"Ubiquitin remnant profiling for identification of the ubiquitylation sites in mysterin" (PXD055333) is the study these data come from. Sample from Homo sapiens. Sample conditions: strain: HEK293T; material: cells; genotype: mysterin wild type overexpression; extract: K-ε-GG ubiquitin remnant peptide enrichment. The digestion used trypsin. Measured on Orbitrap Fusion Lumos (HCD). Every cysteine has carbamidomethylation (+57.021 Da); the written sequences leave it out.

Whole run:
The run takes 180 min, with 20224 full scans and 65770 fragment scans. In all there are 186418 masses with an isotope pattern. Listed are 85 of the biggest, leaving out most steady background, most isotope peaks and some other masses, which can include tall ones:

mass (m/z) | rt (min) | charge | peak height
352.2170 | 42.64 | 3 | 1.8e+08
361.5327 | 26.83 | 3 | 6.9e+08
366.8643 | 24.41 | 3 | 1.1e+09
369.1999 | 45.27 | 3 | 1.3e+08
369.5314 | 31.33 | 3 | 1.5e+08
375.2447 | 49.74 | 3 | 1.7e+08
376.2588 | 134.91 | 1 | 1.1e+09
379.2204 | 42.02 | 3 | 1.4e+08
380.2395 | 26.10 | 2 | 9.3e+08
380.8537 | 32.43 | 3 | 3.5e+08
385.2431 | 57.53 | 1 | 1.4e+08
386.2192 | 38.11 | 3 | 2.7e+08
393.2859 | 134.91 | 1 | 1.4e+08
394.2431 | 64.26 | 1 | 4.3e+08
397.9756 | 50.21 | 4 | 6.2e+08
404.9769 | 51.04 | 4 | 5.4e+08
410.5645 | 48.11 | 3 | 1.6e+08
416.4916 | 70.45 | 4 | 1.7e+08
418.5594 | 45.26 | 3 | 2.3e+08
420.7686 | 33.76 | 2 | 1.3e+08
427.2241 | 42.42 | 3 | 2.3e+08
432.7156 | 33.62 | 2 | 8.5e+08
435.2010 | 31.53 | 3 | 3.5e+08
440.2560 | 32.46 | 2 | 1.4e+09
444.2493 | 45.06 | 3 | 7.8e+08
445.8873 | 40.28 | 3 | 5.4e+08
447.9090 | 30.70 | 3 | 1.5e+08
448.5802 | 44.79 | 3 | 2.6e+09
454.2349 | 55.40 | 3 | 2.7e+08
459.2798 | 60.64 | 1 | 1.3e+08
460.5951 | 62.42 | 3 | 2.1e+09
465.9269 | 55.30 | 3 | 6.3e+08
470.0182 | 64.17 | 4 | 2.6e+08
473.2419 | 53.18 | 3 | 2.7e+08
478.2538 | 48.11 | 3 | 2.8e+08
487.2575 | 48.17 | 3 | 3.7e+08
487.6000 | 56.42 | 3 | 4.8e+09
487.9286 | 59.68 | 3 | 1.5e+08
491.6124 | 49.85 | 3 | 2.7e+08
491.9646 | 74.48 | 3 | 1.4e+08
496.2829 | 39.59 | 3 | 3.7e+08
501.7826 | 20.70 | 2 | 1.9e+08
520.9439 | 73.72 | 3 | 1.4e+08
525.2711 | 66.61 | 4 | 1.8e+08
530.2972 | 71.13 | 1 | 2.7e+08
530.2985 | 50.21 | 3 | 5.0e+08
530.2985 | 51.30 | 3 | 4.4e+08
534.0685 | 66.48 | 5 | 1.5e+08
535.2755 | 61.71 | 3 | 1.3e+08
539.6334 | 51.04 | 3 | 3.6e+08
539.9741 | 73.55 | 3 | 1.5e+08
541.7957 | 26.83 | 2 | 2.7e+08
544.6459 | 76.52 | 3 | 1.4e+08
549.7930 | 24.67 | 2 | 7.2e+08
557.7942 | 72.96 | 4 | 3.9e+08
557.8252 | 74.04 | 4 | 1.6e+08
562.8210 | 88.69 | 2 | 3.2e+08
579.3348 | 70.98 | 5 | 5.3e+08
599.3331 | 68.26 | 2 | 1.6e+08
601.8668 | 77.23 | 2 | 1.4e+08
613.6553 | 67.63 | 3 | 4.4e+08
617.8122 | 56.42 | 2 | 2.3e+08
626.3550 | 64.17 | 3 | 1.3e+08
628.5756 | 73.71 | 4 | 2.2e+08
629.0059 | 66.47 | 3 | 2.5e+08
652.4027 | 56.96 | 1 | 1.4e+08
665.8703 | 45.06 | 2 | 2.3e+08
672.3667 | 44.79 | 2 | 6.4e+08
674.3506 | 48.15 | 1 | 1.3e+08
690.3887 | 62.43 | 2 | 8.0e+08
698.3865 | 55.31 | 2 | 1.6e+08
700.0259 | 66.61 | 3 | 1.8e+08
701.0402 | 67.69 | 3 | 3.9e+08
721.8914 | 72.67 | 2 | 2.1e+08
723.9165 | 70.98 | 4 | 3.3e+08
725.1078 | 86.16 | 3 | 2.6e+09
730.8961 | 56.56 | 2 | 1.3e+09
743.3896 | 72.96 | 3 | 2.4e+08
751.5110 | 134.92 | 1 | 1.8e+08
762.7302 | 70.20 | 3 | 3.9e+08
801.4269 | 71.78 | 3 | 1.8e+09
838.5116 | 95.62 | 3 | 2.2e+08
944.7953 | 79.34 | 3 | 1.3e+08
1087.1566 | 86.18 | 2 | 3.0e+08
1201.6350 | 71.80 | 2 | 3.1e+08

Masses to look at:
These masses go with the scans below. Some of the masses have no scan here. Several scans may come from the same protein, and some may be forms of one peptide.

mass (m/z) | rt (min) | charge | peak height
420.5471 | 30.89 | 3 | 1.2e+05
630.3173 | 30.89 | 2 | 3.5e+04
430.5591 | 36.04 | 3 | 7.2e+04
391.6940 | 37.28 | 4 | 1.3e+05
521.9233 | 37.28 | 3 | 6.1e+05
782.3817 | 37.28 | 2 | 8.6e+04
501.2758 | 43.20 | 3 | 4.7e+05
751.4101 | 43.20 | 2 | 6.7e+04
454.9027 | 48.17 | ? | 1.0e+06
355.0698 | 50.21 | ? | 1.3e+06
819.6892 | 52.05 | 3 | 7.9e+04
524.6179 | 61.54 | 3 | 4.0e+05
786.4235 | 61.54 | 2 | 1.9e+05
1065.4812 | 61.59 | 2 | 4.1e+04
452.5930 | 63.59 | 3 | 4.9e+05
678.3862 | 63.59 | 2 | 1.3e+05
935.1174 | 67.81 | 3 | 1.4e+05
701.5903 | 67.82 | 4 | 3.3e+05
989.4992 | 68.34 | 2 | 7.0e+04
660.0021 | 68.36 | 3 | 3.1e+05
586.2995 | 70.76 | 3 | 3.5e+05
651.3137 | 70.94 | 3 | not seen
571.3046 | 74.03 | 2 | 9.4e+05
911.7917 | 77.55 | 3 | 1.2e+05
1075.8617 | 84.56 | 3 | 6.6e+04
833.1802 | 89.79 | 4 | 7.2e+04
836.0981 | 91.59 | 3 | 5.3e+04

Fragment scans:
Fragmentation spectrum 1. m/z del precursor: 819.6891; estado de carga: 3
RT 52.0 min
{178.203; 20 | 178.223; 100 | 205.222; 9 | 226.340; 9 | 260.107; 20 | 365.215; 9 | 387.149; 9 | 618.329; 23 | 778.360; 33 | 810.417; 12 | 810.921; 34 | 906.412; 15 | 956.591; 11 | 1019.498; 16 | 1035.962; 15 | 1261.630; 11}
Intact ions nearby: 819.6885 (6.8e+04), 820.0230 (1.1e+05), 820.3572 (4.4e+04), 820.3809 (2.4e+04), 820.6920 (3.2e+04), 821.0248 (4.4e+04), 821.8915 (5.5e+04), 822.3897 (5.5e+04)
Shortlist:
1. VCETDGCSSEAK(+114.04)LQCPTCIK, high, 90%
Interpreted peaks: b2 260.11; y5 618.33; y6 778.36; y7 906.41; y8 1019.50; y9 1261.63

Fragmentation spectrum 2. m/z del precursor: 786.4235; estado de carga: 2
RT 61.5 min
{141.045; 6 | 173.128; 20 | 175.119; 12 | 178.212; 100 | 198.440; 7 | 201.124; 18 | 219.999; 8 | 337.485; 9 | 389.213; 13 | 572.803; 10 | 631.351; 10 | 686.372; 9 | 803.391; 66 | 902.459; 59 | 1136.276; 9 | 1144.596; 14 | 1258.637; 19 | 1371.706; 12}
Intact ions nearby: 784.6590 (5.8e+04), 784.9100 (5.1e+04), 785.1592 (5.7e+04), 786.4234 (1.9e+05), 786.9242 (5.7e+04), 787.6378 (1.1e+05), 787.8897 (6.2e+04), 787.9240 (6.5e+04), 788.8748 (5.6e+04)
Shortlist:
1. TVLNK(+114.04)VGDEIVDR, very high, 99%
Interpreted peaks: a2 173.13; y1 175.12; b2 201.12; y3 389.21; y9^2+ 572.80; y11^2+ 686.37; y7 803.39; y8 902.46; y9 1144.60; y10 1258.64

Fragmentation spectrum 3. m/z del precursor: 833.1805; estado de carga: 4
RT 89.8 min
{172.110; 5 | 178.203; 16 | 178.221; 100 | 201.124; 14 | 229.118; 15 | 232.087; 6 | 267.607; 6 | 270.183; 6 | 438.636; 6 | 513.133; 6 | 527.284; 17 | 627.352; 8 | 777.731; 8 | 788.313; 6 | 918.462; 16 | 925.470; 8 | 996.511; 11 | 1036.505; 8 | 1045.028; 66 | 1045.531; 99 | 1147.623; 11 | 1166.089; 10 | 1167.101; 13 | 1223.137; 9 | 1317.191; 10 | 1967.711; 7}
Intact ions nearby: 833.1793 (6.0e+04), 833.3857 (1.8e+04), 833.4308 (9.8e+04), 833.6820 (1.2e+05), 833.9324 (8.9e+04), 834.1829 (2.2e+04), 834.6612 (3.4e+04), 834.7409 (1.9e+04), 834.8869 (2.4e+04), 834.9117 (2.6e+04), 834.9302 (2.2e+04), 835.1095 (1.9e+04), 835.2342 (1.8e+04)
Shortlist:
1. EVLDVAAGMIK(+114.04)PGVTTEEIDHAVHLACIAR, low, 60%
Interpreted peaks: a2 201.12; b2 229.12; y20^3+ 777.73; y16^2+ 918.46; y25^3+ 925.47; y18^2+ 996.51; y19-17^2+ 1036.51; y19^2+ 1045.03; y19^2+ M+1 1045.53; y10 1147.62; y20^2+ 1166.09

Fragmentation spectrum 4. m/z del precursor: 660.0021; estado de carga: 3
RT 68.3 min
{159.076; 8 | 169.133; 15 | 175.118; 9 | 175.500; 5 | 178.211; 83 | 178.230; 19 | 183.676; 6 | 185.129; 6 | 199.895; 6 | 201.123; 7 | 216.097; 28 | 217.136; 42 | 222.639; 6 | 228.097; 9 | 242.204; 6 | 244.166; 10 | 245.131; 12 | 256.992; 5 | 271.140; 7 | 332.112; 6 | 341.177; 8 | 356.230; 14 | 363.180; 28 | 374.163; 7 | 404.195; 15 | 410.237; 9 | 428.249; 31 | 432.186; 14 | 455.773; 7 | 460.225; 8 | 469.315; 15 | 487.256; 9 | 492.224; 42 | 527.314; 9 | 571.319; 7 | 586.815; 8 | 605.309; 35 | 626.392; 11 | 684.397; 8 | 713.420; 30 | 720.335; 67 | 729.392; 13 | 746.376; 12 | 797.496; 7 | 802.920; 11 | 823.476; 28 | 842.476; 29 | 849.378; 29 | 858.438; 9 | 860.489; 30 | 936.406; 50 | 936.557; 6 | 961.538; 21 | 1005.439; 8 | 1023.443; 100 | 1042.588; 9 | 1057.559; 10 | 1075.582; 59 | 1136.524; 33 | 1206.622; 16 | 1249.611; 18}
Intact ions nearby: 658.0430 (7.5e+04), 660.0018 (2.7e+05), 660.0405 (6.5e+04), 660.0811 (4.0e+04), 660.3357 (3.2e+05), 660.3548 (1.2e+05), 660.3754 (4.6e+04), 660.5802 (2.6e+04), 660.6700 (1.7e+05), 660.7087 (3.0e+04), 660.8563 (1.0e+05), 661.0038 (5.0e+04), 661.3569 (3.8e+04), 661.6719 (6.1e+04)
Shortlist:
1. GTSQIK(+114.04)LLSSEDIEGMR, very high, 99%
Interpreted peaks: b2 159.08; y1 175.12; internal LS 201.12; internal SQ 216.10; b3-18 228.10; internal IK(+114.04) 356.23; y3 363.18; b4 374.16; internal IK(+114.04)L 469.32; b5 487.26; y4 492.22; internal SQIK(+114.04) 571.32; y5 605.31; y6 720.34; b6 729.39; y12^2+ 746.38; y13^2+ 802.92; b7 842.48; y7 849.38; y14-17^2+ 858.44; y8 936.41; y9-18 1005.44; y9 1023.44; b9 1042.59; y10 1136.52; y11 1249.61

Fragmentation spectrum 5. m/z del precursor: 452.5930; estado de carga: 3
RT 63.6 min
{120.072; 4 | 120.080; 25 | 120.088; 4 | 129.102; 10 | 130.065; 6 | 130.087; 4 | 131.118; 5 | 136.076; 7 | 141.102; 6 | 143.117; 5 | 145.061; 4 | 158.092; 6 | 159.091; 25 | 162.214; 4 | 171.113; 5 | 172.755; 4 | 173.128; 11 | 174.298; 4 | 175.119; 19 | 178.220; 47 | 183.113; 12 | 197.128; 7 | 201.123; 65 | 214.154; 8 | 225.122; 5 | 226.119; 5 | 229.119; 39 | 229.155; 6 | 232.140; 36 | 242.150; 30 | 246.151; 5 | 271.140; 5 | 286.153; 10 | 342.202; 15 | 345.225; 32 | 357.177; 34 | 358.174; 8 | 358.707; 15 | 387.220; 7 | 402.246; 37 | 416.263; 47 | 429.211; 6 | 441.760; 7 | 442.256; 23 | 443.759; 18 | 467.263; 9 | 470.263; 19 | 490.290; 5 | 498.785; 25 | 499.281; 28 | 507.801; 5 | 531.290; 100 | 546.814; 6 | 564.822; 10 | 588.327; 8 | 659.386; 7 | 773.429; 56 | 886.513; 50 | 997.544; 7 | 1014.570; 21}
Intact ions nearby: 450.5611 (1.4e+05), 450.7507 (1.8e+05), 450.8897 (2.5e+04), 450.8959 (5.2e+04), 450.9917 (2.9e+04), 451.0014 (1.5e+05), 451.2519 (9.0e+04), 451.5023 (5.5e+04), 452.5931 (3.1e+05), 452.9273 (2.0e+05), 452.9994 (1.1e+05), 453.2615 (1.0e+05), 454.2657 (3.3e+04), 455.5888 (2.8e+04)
Shortlist:
1. IDIQIK(+114.04)DAIGR, very high, 99%
Interpreted peaks: internal IG-28 143.12; y1-17 158.09; internal IG 171.11; y1 175.12; a2 201.12; internal IQ-28 214.15; b2 229.12; y2 232.14; internal IQ 242.15; b3 342.20; y3 345.23; internal DIQ 357.18; internal K(+114.04)D 358.17; y6^2+ 387.22; y4 416.26; internal K(+114.04)DA 429.21; y7^2+ 443.76; b4 470.26; y8-18^2+ 498.79; y8-17^2+ 499.28; y5 531.29; y6 773.43; y7 886.51; y8-17 997.54; y8 1014.57

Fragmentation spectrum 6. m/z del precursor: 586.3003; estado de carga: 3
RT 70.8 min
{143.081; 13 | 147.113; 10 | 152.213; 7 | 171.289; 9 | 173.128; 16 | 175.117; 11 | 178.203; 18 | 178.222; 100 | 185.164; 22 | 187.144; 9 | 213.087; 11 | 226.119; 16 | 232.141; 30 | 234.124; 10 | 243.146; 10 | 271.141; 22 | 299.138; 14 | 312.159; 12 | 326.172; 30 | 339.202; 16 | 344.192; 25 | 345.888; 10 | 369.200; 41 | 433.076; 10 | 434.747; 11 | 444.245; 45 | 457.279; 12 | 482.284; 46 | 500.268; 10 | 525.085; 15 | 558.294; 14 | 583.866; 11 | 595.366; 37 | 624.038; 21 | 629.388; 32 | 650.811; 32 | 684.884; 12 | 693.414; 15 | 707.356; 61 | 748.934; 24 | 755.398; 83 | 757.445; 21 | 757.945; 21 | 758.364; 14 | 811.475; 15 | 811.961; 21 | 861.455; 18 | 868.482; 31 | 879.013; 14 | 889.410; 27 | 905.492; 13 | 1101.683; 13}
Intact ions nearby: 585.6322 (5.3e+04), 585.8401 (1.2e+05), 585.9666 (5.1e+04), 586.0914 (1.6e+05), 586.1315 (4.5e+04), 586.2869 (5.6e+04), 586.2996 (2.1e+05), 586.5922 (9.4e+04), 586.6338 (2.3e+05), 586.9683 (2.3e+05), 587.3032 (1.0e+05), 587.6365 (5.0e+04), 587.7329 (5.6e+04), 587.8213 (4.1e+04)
Shortlist:
1. TK(+114.04)LGEDMLCLLHGR, very high, 99%
Interpreted peaks: y1 175.12; y2 232.14; b2 344.19; y3 369.20; y7^2+ 434.75; b3 457.28; y4 482.28; y8^2+ 500.27; y5 595.37; y11^2+ 650.81; y12^2+ 707.36; y6 755.40; b6 758.36; y7 868.48; b7 889.41

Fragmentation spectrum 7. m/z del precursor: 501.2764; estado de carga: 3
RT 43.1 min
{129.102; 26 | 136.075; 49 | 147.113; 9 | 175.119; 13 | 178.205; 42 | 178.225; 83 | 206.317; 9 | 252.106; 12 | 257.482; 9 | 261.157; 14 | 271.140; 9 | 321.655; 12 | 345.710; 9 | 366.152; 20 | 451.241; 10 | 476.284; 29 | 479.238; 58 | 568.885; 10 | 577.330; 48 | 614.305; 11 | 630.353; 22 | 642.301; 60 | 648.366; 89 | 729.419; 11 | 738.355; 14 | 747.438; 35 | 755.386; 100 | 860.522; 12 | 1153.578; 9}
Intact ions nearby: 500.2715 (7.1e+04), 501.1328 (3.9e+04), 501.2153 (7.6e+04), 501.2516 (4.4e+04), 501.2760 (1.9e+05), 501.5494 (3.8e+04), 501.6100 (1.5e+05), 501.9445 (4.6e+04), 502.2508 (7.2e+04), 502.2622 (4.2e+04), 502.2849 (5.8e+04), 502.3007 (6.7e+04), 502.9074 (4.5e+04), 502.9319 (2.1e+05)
Shortlist:
1. HNNLYLVATSK(+114.04)K, high, 95%
Interpreted peaks: y1-18 129.10; imm Y 136.08; y1 147.11; b2 252.11; b5^2+ 321.66; b3 366.15; a4 451.24; y3 476.28; b4 479.24; y4 577.33; a5 614.31; y5-18 630.35; b5 642.30; y5 648.37; y6-18 729.42; b6-17 738.36; y6 747.44; b6 755.39; y7 860.52

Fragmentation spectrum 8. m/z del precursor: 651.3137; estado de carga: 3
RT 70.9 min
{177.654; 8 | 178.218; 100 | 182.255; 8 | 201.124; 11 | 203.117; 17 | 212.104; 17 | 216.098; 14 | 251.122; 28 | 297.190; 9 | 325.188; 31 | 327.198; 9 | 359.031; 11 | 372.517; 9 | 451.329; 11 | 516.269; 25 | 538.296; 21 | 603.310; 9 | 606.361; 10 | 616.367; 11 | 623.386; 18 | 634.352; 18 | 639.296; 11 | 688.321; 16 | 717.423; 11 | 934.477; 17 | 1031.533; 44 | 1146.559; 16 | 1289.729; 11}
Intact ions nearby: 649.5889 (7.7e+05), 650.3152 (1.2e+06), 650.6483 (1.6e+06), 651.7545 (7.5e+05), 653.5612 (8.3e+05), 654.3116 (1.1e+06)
Shortlist:
1. FMADIDLDPGCTLNK(+114.04)K, high, 85%
Interpreted peaks: a2 251.12; y8^2+ 516.27; y5 717.42; y7 934.48; y8 1031.53; y9 1146.56

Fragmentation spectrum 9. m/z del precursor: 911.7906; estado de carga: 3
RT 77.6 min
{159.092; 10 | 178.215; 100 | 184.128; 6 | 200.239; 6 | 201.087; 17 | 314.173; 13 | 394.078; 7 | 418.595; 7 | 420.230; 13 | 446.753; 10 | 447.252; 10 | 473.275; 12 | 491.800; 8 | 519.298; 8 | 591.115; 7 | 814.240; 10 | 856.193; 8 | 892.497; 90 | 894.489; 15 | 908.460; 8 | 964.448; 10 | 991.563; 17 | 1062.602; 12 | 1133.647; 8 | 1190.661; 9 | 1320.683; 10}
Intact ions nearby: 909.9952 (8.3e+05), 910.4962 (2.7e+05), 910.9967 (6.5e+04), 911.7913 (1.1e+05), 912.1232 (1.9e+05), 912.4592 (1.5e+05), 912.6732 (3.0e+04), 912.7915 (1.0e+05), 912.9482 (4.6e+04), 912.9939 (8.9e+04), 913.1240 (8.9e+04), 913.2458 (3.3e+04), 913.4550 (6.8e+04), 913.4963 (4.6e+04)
Shortlist:
1. EAIWEEK(+114.04)QGTQEGAAVPIYVICK, high, 90%
Interpreted peaks: imm W 159.09; b2 201.09; b3 314.17; y3 420.23; y7^2+ 446.75; y7^2+ M+1 447.25; internal VPIY 473.28; y4 519.30; y7 892.50; y8 991.56; y9 1062.60; y10 1133.65; y11 1190.66

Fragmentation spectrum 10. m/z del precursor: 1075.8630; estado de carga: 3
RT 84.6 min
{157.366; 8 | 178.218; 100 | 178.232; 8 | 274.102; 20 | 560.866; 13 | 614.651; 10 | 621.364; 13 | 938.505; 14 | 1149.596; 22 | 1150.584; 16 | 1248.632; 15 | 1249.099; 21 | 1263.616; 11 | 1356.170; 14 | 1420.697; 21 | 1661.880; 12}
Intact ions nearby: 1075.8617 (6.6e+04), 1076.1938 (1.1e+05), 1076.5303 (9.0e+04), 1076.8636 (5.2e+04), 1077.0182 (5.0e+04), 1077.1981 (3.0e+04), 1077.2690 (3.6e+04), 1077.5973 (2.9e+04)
Shortlist:
1. SDALETLGFLNHYQMK(+114.04)NPNGPYPYTLK, low, 60%
Interpreted peaks: b3 274.10; y5 621.36; y8 938.51; y10 1149.60; y20^2+ 1248.63; y11 1263.62

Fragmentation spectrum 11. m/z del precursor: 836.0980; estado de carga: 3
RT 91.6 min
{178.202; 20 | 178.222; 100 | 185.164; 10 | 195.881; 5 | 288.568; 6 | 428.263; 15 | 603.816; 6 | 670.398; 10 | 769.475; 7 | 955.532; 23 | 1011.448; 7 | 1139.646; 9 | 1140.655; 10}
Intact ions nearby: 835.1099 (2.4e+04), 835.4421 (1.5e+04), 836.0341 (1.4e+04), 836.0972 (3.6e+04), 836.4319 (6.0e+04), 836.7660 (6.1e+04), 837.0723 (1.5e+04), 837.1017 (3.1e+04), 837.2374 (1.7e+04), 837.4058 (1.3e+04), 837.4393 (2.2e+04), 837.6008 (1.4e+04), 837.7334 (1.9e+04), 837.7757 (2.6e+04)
Shortlist:
1. LVQTTYECLMQAIDAVK(+114.04)PGVR, high, 90%
Interpreted peaks: a2 185.16; y4 428.26; y5 670.40; y6 769.48; y8 955.53; y10 1139.65; y10 M+1 1140.66

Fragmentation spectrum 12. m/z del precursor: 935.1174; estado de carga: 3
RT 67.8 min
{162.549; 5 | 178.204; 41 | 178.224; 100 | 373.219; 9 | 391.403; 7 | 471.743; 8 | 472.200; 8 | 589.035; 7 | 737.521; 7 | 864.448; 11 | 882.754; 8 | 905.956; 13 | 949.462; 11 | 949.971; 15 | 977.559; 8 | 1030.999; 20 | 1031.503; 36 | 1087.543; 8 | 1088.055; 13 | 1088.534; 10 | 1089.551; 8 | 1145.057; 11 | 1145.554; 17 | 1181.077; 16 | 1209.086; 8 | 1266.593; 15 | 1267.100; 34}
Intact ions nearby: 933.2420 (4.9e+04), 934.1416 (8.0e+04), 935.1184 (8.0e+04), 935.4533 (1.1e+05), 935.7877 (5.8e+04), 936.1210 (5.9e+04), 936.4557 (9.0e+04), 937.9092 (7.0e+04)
Shortlist:
1. ASLN(+0.98)GADIYSGCCTLK(+114.04)IEYAKPTR, high, 90%
Interpreted peaks: y3 373.22; y7 864.45; y14^2+ 905.96; y15^2+ 949.46; y15^2+ M+1 949.97; y8 977.56; y16^2+ 1031.00; y16^2+ M+1 1031.50; y17^2+ 1087.54; y18^2+ 1145.06; y18^2+ M+1 1145.55; y20^2+ 1209.09; y21^2+ 1266.59; y21^2+ M+1 1267.10

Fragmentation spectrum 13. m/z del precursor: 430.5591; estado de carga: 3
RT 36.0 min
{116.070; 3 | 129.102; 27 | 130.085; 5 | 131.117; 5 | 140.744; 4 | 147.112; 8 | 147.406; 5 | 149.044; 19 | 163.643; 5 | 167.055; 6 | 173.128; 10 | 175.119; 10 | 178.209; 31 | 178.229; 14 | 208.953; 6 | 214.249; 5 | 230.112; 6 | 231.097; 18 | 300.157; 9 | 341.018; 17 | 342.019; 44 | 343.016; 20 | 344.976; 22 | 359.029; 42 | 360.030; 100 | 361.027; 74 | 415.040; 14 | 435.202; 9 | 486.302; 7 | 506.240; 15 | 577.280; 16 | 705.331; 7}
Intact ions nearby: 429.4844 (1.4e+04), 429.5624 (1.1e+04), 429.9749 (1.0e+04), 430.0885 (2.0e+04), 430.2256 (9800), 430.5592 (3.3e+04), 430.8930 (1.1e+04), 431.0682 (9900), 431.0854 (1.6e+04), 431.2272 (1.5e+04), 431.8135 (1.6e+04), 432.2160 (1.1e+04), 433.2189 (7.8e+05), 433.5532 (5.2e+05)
Shortlist:
1. LQTK(+114.04)QAAMER, high, 90%
Interpreted peaks: y1 175.12; y3 435.20; y4 506.24; y5 577.28; y6 705.33

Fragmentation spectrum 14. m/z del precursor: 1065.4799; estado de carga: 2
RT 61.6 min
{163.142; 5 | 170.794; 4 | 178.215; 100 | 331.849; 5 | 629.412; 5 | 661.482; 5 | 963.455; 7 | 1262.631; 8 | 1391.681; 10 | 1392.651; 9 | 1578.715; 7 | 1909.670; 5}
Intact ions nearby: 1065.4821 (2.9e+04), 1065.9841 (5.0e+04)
Shortlist:
1. NSSTYWEGK(+114.04)ADMETLQR, low, 60%
Interpreted peaks: y8 963.46; y10 1262.63; y11 1391.68

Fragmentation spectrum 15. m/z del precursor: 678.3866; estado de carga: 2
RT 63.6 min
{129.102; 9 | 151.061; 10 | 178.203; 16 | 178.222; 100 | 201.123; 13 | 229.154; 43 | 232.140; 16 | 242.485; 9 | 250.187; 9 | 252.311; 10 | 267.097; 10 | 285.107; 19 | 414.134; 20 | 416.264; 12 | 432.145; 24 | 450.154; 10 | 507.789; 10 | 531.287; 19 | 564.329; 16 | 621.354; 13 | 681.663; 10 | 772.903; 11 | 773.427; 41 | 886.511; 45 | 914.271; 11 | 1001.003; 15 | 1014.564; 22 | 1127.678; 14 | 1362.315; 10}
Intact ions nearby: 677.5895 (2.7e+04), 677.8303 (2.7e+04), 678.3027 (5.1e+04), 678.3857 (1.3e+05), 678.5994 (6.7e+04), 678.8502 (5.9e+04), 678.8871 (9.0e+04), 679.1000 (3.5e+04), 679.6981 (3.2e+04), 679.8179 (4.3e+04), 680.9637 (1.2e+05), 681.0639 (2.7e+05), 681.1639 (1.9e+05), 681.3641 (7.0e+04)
Same neutral mass as scan 5, in a different charge state and at about the same time. Shared peaks include that scan's y2, y4, y5, y6, y7 and y8.
Shortlist:
1. IDIQIK(+114.04)DAIGR, very high, 99%
Interpreted peaks: a2 201.12; y2 232.14; y4 416.26; y8^2+ 507.79; y5 531.29; y9^2+ 564.33; y6 773.43; y7 886.51; y8 1014.56

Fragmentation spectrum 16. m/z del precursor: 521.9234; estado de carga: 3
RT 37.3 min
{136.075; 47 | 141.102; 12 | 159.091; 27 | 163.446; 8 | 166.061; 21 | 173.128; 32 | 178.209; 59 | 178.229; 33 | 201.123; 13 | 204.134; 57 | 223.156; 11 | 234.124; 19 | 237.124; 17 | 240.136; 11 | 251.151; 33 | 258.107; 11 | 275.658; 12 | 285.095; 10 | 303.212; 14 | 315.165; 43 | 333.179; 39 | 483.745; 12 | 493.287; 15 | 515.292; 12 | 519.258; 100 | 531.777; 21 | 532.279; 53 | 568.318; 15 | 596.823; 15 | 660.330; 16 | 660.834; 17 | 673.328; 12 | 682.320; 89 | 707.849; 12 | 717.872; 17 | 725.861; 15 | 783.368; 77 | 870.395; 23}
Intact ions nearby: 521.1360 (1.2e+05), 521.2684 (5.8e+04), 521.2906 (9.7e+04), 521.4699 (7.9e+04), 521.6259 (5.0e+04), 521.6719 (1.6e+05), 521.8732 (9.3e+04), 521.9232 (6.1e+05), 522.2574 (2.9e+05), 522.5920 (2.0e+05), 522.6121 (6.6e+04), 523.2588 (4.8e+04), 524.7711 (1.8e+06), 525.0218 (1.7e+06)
Shortlist:
1. IHK(+114.04)NSSTYWEGK, very high, 99%
Interpreted peaks: imm Y 136.08; imm W 159.09; y2 204.13; a2 223.16; b2 251.15; y3-18 315.17; y3 333.18; b3 493.29; y4 519.26; y5 682.32; y6 783.37; y7 870.40

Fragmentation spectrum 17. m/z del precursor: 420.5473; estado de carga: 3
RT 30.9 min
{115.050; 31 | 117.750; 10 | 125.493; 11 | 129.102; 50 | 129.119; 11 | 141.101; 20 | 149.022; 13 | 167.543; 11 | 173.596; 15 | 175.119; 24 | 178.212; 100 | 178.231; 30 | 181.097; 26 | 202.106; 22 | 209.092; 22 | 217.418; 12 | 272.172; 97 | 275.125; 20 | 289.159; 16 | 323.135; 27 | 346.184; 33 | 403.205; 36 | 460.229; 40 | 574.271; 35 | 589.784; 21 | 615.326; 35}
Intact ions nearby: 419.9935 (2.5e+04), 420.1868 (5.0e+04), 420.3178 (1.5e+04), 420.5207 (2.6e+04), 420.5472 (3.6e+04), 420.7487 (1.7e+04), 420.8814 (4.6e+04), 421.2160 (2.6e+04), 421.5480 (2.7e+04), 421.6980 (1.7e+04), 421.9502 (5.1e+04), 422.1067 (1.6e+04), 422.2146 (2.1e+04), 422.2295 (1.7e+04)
Shortlist:
1. VK(+114.04)MAAAGGGGGGGR, very high, 99%
Interpreted peaks: y4^2+ 173.60; y1 175.12; y5^2+ 202.11; y3 289.16; y4 346.18; y5 403.21; y6 460.23; y8 574.27; b5 615.33

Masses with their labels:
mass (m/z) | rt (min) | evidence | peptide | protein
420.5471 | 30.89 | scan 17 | VK(+114.04)MAAAGGGGGGGR | HNRNPL
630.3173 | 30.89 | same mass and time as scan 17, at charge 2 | VK(+114.04)MAAAGGGGGGGR | HNRNPL
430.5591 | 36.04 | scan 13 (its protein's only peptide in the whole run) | LQTK(+114.04)QAAMER | EBNA1BP2 (rests on one peptide)
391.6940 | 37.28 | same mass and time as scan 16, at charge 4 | IHK(+114.04)NSSTYWEGK | TARS1
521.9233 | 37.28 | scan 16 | IHK(+114.04)NSSTYWEGK | TARS1
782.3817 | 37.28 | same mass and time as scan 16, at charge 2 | IHK(+114.04)NSSTYWEGK | TARS1
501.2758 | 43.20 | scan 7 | HNNLYLVATSK(+114.04)K | AP1M1
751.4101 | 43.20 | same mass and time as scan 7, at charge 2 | HNNLYLVATSK(+114.04)K | AP1M1
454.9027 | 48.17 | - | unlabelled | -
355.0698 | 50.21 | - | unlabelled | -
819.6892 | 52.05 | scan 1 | VCETDGCSSEAK(+114.04)LQCPTCIK | METAP1
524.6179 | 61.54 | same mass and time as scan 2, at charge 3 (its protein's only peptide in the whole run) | TVLNK(+114.04)VGDEIVDR | PLD2 (rests on one peptide)
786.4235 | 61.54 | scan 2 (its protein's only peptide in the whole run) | TVLNK(+114.04)VGDEIVDR | PLD2 (rests on one peptide)
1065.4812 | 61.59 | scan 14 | NSSTYWEGK(+114.04)ADMETLQR (uncertain) | TARS1, if the peptide is right
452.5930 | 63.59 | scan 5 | IDIQIK(+114.04)DAIGR | TARS1
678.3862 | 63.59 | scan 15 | IDIQIK(+114.04)DAIGR | TARS1
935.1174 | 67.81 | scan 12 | ASLN(+0.98)GADIYSGCCTLK(+114.04)IEYAKPTR | HNRNPL
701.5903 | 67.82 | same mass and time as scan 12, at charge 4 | ASLN(+0.98)GADIYSGCCTLK(+114.04)IEYAKPTR | HNRNPL
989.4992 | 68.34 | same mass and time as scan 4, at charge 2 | GTSQIK(+114.04)LLSSEDIEGMR | METAP1
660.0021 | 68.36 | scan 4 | GTSQIK(+114.04)LLSSEDIEGMR | METAP1
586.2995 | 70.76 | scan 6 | TK(+114.04)LGEDMLCLLHGR | ITPRIP
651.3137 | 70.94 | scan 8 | FMADIDLDPGCTLNK(+114.04)K | TARS1
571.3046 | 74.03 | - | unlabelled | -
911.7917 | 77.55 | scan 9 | EAIWEEK(+114.04)QGTQEGAAVPIYVICK | MOCS3
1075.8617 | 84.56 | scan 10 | SDALETLGFLNHYQMK(+114.04)NPNGPYPYTLK (uncertain) | HNRNPL, if the peptide is right
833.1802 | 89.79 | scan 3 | EVLDVAAGMIK(+114.04)PGVTTEEIDHAVHLACIAR (uncertain) | METAP1, if the peptide is right
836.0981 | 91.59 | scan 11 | LVQTTYECLMQAIDAVK(+114.04)PGVR | METAP1

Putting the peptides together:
- Scans 1, 4 and 11: 3 peptides of Methionine aminopeptidase 1 (METAP1, P53582). These scans cover residues 8-27, 124-140 and 248-268 of its 386 residues. Scan 3 may belong here too.
- Scans 5, 8, 15 and 16: 3 peptides of Threonine--tRNA ligase 1, cytoplasmic (TARS1, P26639). These scans cover residues 277-288, 544-554 and 646-661 of its 723 residues. Scan 14 may belong here too.
- Scans 12 and 17: 2 peptides of Heterogeneous nuclear ribonucleoprotein L (HNRNPL, P14866). These scans cover residues 33-46 and 249-272 of its 589 residues. Scan 10 may belong here too.